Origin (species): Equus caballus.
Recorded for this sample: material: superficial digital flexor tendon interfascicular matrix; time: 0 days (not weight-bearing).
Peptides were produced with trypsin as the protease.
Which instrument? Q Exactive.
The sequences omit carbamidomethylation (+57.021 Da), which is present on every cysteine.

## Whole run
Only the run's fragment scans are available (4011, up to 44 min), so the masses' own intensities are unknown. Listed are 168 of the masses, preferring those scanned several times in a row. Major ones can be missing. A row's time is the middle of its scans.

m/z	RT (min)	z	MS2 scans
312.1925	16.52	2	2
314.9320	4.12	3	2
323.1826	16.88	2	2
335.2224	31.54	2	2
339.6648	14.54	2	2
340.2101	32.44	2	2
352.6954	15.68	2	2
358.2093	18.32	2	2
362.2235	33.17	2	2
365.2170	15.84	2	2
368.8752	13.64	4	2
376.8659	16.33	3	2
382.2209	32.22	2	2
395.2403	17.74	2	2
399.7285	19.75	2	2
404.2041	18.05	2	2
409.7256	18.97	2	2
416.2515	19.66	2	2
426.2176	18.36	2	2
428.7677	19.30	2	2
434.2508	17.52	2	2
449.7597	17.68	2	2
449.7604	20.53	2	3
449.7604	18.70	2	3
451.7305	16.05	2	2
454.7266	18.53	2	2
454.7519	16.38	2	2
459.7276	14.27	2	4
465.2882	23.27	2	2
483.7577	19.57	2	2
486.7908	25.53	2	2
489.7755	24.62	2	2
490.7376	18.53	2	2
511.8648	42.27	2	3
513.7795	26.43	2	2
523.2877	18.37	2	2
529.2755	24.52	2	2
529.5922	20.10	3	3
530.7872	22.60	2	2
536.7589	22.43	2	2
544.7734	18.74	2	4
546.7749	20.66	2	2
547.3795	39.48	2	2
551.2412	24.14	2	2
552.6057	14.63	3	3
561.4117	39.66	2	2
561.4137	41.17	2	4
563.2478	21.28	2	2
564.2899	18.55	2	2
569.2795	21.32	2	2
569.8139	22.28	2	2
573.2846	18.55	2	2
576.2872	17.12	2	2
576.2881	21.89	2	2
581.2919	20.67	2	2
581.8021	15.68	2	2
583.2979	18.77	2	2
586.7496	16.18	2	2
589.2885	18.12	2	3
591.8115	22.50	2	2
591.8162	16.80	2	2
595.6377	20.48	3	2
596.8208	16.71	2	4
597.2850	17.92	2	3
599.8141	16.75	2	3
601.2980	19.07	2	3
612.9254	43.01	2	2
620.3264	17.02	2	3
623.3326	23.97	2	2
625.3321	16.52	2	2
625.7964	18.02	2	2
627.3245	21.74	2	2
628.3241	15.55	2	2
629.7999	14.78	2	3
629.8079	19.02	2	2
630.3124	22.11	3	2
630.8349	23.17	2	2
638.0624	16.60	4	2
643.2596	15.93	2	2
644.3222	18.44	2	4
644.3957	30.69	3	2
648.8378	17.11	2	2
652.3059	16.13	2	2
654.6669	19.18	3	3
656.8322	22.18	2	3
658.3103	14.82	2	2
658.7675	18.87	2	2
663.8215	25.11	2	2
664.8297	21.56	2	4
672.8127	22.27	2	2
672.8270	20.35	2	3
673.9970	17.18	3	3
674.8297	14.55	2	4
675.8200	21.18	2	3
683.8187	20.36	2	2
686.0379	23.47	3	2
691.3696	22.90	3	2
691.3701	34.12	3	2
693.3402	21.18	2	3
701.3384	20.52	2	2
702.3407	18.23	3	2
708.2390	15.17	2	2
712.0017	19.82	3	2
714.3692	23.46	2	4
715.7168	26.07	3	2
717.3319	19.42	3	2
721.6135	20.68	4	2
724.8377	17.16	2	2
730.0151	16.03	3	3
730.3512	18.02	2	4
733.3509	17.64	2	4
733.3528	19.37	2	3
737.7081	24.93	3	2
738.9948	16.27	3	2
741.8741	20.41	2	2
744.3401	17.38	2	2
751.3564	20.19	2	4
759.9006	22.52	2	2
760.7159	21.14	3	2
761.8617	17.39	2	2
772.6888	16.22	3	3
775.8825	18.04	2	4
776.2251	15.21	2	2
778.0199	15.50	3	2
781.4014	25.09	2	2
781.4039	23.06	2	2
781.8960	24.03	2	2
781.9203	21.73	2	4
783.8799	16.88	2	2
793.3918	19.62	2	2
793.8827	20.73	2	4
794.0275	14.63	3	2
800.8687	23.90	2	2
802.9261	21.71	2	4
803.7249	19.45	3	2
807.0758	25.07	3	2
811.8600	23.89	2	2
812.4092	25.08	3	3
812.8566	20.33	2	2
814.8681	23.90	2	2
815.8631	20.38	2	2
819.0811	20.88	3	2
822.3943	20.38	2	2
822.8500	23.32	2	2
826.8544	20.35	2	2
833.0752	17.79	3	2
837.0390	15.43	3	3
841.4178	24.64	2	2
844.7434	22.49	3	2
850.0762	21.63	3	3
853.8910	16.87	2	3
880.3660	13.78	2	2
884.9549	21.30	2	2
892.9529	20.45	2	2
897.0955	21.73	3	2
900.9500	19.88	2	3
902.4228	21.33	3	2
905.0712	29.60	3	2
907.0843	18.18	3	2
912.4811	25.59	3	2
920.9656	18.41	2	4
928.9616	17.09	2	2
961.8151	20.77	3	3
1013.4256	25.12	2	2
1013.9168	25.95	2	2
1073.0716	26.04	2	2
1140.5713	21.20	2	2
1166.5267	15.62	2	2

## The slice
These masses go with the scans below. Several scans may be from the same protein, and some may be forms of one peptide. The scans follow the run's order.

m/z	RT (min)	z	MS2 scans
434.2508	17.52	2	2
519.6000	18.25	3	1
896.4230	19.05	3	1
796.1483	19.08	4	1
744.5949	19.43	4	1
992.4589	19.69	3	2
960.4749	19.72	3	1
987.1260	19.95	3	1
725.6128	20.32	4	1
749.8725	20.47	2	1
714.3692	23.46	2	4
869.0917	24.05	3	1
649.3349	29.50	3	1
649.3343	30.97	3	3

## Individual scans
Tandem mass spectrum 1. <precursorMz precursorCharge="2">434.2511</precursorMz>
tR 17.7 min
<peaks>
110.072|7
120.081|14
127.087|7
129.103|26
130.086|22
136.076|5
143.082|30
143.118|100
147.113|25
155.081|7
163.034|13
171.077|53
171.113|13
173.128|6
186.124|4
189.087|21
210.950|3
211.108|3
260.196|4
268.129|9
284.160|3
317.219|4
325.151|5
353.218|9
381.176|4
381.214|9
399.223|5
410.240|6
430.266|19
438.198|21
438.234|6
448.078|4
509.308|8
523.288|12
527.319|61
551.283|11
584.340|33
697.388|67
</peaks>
Assignments: 147.113 is y1, 430.266 is y4, 527.319 is y5, 584.340 is y6, 697.388 is y7, 171.113 is b2, 284.160 is b3, 438.234 is b5, 129.103 is y1-H2O, 130.086 is y1-NH3, 143.118 is a2, 410.240 is a5, 127.087 is internal-GP-CO, 143.082 is internal-P(ox)G-CO, 155.081 is internal-GP, 171.077 is internal-P(ox)G, 268.129 is internal-P(ox)GP, 381.214 is internal-LP(ox)GP, 551.283 is internal-P(ox)GPIGP(ox)
Best hit: GLP(ox)GPIGP(ox)K
Confidence: fair, 65%
Also possible: GLP(ox)GP(ox)IGPK (speculative, 10%); anything else (speculative, 25%)
Source protein: Collagen type VIII alpha 1 chain (COL8A1, A0A9L0R2P1), if the peptide is right

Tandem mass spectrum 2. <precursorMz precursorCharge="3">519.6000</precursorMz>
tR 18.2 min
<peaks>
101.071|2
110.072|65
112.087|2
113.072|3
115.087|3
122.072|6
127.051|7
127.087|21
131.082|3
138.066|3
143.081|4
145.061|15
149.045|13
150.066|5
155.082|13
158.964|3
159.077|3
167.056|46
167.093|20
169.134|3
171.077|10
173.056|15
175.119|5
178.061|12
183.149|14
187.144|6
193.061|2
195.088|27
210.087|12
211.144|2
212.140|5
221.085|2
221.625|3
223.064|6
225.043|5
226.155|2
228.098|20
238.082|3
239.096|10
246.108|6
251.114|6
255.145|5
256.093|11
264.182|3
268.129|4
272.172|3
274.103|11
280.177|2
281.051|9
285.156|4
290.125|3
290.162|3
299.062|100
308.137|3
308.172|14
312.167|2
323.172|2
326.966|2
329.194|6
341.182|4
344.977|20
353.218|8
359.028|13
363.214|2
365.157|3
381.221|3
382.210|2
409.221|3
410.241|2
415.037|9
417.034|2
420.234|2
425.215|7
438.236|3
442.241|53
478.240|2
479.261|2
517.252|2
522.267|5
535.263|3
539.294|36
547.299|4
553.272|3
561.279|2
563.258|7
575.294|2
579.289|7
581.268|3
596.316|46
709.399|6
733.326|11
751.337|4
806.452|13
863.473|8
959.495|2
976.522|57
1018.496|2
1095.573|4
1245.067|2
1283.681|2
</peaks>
Assignments: no assignments
Best hit: not identified

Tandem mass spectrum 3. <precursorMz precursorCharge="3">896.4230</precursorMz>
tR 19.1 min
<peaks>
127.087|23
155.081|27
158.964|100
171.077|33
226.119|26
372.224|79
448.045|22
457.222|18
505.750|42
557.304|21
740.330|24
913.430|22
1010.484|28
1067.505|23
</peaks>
Assignments: 372.224 is y4, 557.304 is y6, 913.430 is y10, 457.222 is y10^2, 1010.484 is y11, 505.750 is y11^2, 1067.505 is y12, 226.119 is b3, 740.330 is b8, 127.087 is internal-PG-CO, 155.081 is internal-PG, 171.077 is internal-P(ox)G
Best hit: GAPGDRGEP(ox)GPP(ox)GPAGFAGPP(ox)GADGQPGAK
Confidence: speculative, 30%
Also possible: anything else (fair, 70%)
Source protein: Collagen type I alpha 1 chain (COL1A1, A0A9L0RB71), if the peptide is right

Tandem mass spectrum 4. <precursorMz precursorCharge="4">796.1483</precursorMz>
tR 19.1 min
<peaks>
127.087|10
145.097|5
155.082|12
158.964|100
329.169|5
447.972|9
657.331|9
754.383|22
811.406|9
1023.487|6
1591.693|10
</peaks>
Assignments: no assignments
Best hit: unidentified

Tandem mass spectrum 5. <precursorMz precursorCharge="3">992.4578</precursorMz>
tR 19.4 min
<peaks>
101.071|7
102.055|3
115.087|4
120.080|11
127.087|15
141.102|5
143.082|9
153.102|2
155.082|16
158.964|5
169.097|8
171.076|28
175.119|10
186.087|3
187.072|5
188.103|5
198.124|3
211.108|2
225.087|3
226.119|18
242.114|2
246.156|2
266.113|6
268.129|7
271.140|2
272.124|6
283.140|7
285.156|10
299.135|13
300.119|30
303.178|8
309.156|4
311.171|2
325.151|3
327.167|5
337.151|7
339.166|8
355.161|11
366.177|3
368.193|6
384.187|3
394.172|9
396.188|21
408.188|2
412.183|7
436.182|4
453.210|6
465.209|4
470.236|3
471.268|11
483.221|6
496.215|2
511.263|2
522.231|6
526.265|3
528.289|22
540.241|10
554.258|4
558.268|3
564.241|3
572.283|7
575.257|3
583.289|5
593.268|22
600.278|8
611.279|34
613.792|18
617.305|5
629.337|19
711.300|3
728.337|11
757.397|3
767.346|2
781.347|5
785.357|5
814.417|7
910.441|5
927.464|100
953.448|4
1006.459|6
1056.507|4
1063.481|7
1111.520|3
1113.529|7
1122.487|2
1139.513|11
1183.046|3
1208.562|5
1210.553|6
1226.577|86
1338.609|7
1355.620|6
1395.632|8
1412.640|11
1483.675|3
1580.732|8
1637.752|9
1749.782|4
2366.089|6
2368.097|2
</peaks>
Assignments: 175.119 is y1, 246.156 is y2, 303.178 is y3, 471.268 is y5, 528.289 is y6, 629.337 is y7, 757.397 is y8, 814.417 is y9, 927.464 is y10, 1056.507 is y11, 1113.529 is y12, 1226.577 is y13, 613.792 is y13^2, 1355.620 is y14, 1412.640 is y15, 1483.675 is y16, 1580.732 is y17, 1637.752 is y18, 1183.046 is y25^2, 155.082 is b2, 268.129 is b3, 325.151 is b4, 396.188 is b5, 483.221 is b6, 540.241 is b7, 611.279 is b8, 781.347 is b10, 1006.459 is b12, 1063.481 is b13, 1210.553 is b14, 1338.609 is b15, 1395.632 is b16, 1749.782 is b20, 511.263 is y6-NH3, 910.441 is y10-NH3, 1208.562 is y13-H2O, 465.209 is b6-H2O, 522.231 is b7-H2O, 593.268 is b8-H2O, 127.087 is a2, 368.193 is a5, 583.289 is a8, 141.102 is internal-PA-CO, 143.082 is internal-P(ox)G-CO, 169.097 is internal-PA, 171.076 is internal-P(ox)G, 186.087 is internal-QG, 187.072 is internal-GE, 198.124 is internal-PQ-CO, 211.108 is internal-PP(ox), 226.119 is internal-PQ, 242.114 is internal-P(ox)GA, 283.140 is internal-GPQ, 299.135 is internal-P(ox)GQ, 300.119 is internal-GEP(ox), 327.167 is internal-TGPA, 339.166 is internal-PP(ox)GA, 355.161 is internal-PAGE, 384.187 is internal-QTGP, 453.210 is internal-P(ox)GPQG, 554.258 is internal-P(ox)GQTGP, 558.268 is internal-PQGFQ, 600.278 is internal-P(ox)GPQGF, 101.071 is imm Q, 102.055 is imm E, 120.080 is imm F
Best hit: GPP(ox)GASGAP(ox)GPQGFQGPAGEP(ox)GEP(ox)GQTGPAGAR
Confidence: fair, 70%
Also possible: anything else (speculative, 30%)
Source protein: Collagen type I alpha 2 chain (COL1A2, F6RTI8), if the peptide is right

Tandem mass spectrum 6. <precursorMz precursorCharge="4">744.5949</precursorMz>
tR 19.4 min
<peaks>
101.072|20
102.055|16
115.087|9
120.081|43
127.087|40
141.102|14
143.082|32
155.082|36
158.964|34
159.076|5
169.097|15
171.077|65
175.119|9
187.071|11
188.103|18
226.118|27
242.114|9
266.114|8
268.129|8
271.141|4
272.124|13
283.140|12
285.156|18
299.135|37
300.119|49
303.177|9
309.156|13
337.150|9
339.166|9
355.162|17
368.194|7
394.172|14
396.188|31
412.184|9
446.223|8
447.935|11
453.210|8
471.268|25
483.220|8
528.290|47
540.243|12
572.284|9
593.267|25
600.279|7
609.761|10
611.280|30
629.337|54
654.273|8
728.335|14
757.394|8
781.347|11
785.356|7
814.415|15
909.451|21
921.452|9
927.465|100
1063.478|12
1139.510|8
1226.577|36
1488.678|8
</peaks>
Assignments: 175.119 is y1, 303.177 is y3, 471.268 is y5, 528.290 is y6, 629.337 is y7, 757.394 is y8, 814.415 is y9, 927.465 is y10, 1226.577 is y13, 155.082 is b2, 268.129 is b3, 396.188 is b5, 483.220 is b6, 540.243 is b7, 611.280 is b8, 781.347 is b10, 1063.478 is b13, 909.451 is y10-H2O, 593.267 is b8-H2O, 127.087 is a2, 368.194 is a5, 141.102 is internal-PA-CO, 143.082 is internal-P(ox)G-CO, 159.076 is internal-AS, 169.097 is internal-PA, 171.077 is internal-P(ox)G, 187.071 is internal-GE, 226.118 is internal-PQ, 242.114 is internal-P(ox)GA, 283.140 is internal-GPQ, 299.135 is internal-P(ox)GQ, 300.119 is internal-GEP(ox), 339.166 is internal-PP(ox)GA, 355.162 is internal-PAGE, 453.210 is internal-P(ox)GPQG, 600.279 is internal-P(ox)GPQGF, 101.072 is imm Q, 102.055 is imm E, 120.081 is imm F
Best hit: GPP(ox)GASGAP(ox)GPQGFQGPAGEP(ox)GEP(ox)GQTGPAGAR
Confidence: fair, 65%
Also possible: anything else (speculative, 35%)
Source protein: Collagen type I alpha 2 chain (COL1A2, F6RTI8), if the peptide is right

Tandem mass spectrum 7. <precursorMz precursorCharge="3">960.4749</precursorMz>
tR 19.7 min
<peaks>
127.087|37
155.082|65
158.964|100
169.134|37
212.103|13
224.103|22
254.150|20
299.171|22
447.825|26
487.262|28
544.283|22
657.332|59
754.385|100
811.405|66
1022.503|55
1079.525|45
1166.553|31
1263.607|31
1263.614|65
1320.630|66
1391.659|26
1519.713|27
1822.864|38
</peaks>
Assignments: 487.262 is y5, 544.283 is y6, 657.332 is y7, 754.385 is y8, 811.405 is y9, 1022.503 is y11, 1079.525 is y12, 1166.553 is y13, 1263.607 is y14, 1320.630 is y15, 1391.659 is y16, 1519.713 is y18, 299.171 is b3, 127.087 is internal-GP-CO, 155.082 is internal-GP, 212.103 is internal-PN, 254.150 is internal-GPV
Best hit: GP(ox)KGENGPVGPTGPVGAAGPSGPNGPP(ox)GPAGSR
Confidence: speculative, 10%
Also possible: GPKGENGPVGP(ox)TGPVGAAGPSGPNGPP(ox)GPAGSR (speculative, 5%); GPKGENGPVGPTGP(ox)VGAAGPSGPNGPP(ox)GPAGSR (speculative, 5%); GPKGENGP(ox)VGPTGPVGAAGPSGPNGPP(ox)GPAGSR (speculative, 5%); anything else (fair, 75%)
Source protein: Collagen type I alpha 2 chain (COL1A2, F6RTI8), if the peptide is right

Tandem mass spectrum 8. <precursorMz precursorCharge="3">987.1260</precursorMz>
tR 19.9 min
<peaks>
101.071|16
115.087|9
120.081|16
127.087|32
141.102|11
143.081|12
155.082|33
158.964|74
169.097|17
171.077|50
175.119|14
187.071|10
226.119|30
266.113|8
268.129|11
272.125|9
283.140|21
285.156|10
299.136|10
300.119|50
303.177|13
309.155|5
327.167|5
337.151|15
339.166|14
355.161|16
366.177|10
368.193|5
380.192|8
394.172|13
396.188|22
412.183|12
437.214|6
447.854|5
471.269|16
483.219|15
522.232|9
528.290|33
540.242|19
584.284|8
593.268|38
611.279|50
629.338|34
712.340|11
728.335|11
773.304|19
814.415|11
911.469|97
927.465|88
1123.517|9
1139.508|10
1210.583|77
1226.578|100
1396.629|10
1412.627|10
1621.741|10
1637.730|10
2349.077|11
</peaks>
Assignments: 175.119 is y1, 303.177 is y3, 471.269 is y5, 528.290 is y6, 629.338 is y7, 814.415 is y9, 911.469 is y10, 2349.077 is y25, 155.082 is b2, 268.129 is b3, 396.188 is b5, 483.219 is b6, 540.242 is b7, 611.279 is b8, 522.232 is b7-H2O, 593.268 is b8-H2O, 127.087 is a2, 368.193 is a5, 141.102 is internal-PA-CO, 143.081 is internal-P(ox)G-CO, 169.097 is internal-PA, 171.077 is internal-P(ox)G, 187.071 is internal-GE, 226.119 is internal-PQ, 283.140 is internal-GPQ, 299.136 is internal-GAP(ox)G, 300.119 is internal-GEP(ox), 327.167 is internal-TGPA, 339.166 is internal-PP(ox)GA, 355.161 is internal-PAGE, 412.183 is internal-EPGQ, 101.071 is imm Q, 120.081 is imm F
Best hit: GPP(ox)GASGAP(ox)GPQGFQGPAGEP(ox)GEPGQTGPAGAR
Confidence: speculative, 25%
Also possible: GPP(ox)GASGAP(ox)GPQGFQGPAGEPGEP(ox)GQTGPAGAR (speculative, 20%); GPP(ox)GASGAPGPQGFQGPAGEP(ox)GEP(ox)GQTGPAGAR (speculative, 20%); anything else (speculative, 35%)
Source protein: Collagen type I alpha 2 chain (COL1A2, F6RTI8), if the peptide is right

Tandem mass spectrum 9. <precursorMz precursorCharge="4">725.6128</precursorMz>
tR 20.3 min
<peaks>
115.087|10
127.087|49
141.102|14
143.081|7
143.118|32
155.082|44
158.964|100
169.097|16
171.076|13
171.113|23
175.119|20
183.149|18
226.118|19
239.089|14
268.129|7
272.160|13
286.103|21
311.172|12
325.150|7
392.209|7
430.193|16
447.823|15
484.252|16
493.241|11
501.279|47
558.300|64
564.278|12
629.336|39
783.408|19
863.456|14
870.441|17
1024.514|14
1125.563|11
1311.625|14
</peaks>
Assignments: 175.119 is y1, 501.279 is y5, 558.300 is y6, 629.336 is y7, 783.408 is y9, 392.209 is y9^2, 870.441 is y10, 484.252 is y11^2, 1024.514 is y12, 1125.563 is y13, 1311.625 is y15, 171.113 is b2, 272.160 is b3, 863.456 is b10, 311.172 is b4-H2O, 143.118 is a2, 127.087 is internal-GP-CO, 141.102 is internal-PA-CO, 143.081 is internal-P(ox)G-CO, 155.082 is internal-GP, 169.097 is internal-PA, 171.076 is internal-P(ox)G, 226.118 is internal-GPA, 268.129 is internal-GPP(ox), 286.103 is internal-P(ox)GD, 325.150 is internal-GPP(ox)G, 430.193 is internal-DKGE
Best hit: GLTGPIGPP(ox)GP(ox)AGAP(ox)GDKGETGPSGPAGPTGAR
Confidence: speculative, 15%
Also possible: GLTGPIGP(ox)P(ox)GPAGAP(ox)GDKGETGPSGPAGPTGAR (speculative, 10%); GLTGP(ox)IGPP(ox)GPAGAP(ox)GDKGETGPSGPAGPTGAR (speculative, 10%); anything else (fair, 65%)
Source protein: Collagen type I alpha 1 chain (COL1A1, A0A9L0RB71), if the peptide is right

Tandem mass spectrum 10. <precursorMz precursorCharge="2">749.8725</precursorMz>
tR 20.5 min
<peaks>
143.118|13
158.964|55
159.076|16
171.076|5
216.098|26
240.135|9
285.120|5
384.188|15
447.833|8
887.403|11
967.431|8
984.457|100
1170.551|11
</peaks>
Assignments: no assignments
Best hit: none found

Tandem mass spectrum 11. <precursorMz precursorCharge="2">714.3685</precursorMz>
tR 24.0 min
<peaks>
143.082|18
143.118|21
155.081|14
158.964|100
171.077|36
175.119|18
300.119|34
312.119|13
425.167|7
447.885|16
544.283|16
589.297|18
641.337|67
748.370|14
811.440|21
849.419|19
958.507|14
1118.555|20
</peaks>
Assignments: 175.119 is y1, 641.337 is y7, 811.440 is y9, 958.507 is y10, 544.283 is y11^2, 143.118 is a2, 300.119 is internal-P(ox)GE
Best hit: GLP(ox)GEFGLP(ox)GPAGAR
Confidence: speculative, 25%
Also possible: GLP(ox)GEFGLPGP(ox)AGAR (speculative, 10%); anything else (fair, 65%)
Source protein: Collagen type I alpha 2 chain (COL1A2, F6RTI8), if the peptide is right

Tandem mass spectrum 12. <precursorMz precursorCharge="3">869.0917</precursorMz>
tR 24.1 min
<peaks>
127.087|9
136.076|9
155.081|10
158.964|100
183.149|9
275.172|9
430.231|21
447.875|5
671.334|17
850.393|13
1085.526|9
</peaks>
Assignments: 430.231 is y4, 671.334 is y7, 1085.526 is y11
Best hit: GSDGSVGPVGPAGPIGSAGPP(ox)GFP(ox)GAP(ox)GP(ox)K
Confidence: speculative, 35%
Also possible: anything else (fair, 65%)
Source protein: Collagen type I alpha 2 chain (COL1A2, F6RTI8), if the peptide is right

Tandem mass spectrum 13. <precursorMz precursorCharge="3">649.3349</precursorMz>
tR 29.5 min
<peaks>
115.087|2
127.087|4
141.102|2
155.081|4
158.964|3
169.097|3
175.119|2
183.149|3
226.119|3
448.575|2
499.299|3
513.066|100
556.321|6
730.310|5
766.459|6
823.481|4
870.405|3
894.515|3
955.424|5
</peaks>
Assignments: 175.119 is y1, 499.299 is y5, 556.321 is y6, 766.459 is y8, 823.481 is y9, 894.515 is y10, 730.310 is b8, 955.424 is b11, 226.119 is internal-AGP
Best hit: SGDRGEAGPAGPAGPIGPVGAR
Confidence: good, 90%
Source protein: Collagen type I alpha 1 chain (COL1A1, A0A9L0RB71)

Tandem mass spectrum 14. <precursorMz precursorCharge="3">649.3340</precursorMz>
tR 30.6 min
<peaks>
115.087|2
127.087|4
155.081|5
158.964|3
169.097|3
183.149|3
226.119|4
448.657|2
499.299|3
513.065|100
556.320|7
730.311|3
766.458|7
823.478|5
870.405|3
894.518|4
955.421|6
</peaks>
Same precursor as scan 13. The peaks in common include that scan's b8, b11, y5, y6, y8, y9 and y10.
Assignments: 499.299 is y5, 556.320 is y6, 766.458 is y8, 823.478 is y9, 894.518 is y10, 730.311 is b8, 955.421 is b11, 226.119 is internal-AGP
Best hit: SGDRGEAGPAGPAGPIGPVGAR
Confidence: good, 90%
Source protein: Collagen type I alpha 1 chain (COL1A1, A0A9L0RB71)

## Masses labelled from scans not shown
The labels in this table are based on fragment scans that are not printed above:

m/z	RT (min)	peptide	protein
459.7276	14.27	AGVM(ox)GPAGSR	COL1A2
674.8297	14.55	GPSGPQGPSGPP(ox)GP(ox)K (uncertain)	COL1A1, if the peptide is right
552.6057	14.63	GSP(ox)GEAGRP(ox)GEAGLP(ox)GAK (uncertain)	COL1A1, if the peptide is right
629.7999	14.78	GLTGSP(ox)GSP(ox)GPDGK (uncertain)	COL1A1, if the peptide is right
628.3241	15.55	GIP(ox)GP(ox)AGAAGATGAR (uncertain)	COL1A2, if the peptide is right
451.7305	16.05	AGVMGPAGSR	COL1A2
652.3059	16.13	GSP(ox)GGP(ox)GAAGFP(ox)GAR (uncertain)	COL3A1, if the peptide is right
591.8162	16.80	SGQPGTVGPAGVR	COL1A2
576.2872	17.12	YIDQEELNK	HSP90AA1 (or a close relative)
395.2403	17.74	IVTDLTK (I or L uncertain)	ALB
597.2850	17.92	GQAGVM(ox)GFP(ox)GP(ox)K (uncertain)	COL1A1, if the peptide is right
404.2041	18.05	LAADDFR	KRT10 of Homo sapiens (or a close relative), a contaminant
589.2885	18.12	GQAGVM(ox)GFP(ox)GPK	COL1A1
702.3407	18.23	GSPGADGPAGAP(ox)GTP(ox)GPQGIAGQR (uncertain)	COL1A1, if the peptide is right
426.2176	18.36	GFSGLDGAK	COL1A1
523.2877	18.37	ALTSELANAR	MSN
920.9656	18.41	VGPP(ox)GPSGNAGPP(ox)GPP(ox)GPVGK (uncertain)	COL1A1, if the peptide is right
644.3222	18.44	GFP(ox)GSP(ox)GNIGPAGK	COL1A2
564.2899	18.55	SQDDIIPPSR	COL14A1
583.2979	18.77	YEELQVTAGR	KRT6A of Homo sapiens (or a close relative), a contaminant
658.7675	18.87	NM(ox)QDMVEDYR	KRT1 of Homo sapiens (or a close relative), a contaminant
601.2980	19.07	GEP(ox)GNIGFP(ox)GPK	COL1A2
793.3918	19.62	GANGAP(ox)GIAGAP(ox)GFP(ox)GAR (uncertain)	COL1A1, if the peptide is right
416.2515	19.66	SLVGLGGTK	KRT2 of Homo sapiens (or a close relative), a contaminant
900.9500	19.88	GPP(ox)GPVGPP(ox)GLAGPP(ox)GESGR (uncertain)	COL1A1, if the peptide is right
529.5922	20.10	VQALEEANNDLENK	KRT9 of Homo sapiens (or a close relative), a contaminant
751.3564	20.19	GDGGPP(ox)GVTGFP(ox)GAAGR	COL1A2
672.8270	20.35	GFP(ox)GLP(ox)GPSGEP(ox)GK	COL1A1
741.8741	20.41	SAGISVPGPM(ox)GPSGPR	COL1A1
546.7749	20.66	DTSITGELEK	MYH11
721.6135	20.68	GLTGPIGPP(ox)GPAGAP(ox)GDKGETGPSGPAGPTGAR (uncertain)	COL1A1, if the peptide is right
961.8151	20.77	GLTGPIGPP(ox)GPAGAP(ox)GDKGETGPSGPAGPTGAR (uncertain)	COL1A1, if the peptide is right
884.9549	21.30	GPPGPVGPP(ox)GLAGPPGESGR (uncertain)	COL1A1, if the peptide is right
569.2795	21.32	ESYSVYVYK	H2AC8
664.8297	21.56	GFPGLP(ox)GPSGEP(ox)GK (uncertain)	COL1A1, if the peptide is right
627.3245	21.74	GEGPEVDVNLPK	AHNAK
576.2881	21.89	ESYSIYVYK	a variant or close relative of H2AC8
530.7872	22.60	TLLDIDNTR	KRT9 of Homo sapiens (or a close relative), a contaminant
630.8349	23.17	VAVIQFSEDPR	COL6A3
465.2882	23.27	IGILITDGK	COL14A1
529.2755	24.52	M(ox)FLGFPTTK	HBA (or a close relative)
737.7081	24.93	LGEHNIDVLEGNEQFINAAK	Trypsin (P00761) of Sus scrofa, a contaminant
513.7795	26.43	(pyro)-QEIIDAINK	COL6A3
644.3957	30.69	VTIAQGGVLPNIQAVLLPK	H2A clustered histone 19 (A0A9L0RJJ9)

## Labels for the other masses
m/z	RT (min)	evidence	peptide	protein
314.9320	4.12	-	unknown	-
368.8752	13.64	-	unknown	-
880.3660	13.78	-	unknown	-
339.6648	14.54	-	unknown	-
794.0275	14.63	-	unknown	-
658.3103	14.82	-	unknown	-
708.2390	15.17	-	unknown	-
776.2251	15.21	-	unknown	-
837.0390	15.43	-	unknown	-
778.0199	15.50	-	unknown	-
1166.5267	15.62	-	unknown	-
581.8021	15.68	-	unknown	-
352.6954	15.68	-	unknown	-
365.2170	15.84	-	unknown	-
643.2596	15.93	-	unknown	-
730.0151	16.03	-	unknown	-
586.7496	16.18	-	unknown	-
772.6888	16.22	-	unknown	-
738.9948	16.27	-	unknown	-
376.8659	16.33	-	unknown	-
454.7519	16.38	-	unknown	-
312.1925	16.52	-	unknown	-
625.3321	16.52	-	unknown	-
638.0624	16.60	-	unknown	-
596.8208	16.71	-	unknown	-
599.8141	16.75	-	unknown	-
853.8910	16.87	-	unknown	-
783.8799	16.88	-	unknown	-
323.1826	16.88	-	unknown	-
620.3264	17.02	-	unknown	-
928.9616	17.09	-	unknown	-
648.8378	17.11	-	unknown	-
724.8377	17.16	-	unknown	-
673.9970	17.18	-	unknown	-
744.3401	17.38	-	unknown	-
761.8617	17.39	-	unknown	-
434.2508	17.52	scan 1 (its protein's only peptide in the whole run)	GLP(ox)GPIGP(ox)K (uncertain)	COL8A1, if the peptide is right (rests on one peptide)
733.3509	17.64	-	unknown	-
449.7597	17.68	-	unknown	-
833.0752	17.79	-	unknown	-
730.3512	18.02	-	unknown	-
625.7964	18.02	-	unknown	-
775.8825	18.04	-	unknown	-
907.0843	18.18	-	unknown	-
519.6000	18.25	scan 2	unknown	-
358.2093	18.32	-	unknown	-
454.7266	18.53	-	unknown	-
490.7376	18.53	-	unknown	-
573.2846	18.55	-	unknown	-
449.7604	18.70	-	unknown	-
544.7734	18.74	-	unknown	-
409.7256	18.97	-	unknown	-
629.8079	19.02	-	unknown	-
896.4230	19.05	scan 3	GAPGDRGEP(ox)GPP(ox)GPAGFAGPP(ox)GADGQPGAK (only a guess)	COL1A1, if the peptide is right
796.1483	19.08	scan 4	unknown	-
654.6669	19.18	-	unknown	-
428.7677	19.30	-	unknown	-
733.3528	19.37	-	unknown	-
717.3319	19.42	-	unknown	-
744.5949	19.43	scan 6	GPP(ox)GASGAP(ox)GPQGFQGPAGEP(ox)GEP(ox)GQTGPAGAR (uncertain)	COL1A2, if the peptide is right
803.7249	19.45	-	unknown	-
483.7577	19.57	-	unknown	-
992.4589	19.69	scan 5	GPP(ox)GASGAP(ox)GPQGFQGPAGEP(ox)GEP(ox)GQTGPAGAR (uncertain)	COL1A2, if the peptide is right
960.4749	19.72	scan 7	GP(ox)KGENGPVGPTGPVGAAGPSGPNGPP(ox)GPAGSR (only a guess)	COL1A2, if the peptide is right
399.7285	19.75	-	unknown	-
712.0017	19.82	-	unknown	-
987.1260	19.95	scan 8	GPP(ox)GASGAP(ox)GPQGFQGPAGEP(ox)GEPGQTGPAGAR (only a guess)	COL1A2, if the peptide is right
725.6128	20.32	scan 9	GLTGPIGPP(ox)GP(ox)AGAP(ox)GDKGETGPSGPAGPTGAR (only a guess)	COL1A1, if the peptide is right
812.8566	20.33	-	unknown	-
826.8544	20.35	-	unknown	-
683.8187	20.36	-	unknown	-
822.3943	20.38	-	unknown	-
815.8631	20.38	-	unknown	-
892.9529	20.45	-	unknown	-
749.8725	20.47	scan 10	unknown	-
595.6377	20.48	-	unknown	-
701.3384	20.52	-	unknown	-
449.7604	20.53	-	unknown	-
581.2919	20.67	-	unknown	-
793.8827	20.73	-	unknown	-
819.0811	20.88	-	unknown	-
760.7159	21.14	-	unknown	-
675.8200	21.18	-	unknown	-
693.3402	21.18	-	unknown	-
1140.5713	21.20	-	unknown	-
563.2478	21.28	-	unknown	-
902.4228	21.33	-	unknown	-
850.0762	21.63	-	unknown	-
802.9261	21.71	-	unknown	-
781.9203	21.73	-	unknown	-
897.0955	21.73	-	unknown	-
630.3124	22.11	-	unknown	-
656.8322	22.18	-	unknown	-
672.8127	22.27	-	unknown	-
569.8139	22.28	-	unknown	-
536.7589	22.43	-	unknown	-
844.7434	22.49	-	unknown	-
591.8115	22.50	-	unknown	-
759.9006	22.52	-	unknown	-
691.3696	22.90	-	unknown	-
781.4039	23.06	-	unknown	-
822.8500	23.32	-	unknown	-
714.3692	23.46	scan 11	GLP(ox)GEFGLP(ox)GPAGAR (only a guess)	COL1A2, if the peptide is right
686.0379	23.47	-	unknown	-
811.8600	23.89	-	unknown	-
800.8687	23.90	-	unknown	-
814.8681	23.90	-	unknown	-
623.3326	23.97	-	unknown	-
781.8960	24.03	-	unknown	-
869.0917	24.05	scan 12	GSDGSVGPVGPAGPIGSAGPP(ox)GFP(ox)GAP(ox)GP(ox)K (only a guess)	COL1A2, if the peptide is right
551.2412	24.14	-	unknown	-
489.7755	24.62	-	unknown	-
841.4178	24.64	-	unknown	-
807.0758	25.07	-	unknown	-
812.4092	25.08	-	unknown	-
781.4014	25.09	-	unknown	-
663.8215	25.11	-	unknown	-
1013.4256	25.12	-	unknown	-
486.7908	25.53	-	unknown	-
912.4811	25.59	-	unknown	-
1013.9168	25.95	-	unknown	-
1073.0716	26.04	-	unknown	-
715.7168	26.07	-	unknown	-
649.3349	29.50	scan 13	SGDRGEAGPAGPAGPIGPVGAR	COL1A1
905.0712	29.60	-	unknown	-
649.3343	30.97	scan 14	SGDRGEAGPAGPAGPIGPVGAR	COL1A1
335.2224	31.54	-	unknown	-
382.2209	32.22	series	probably a PEG-type polymer or detergent, one of a series with steps of C2H4O	-
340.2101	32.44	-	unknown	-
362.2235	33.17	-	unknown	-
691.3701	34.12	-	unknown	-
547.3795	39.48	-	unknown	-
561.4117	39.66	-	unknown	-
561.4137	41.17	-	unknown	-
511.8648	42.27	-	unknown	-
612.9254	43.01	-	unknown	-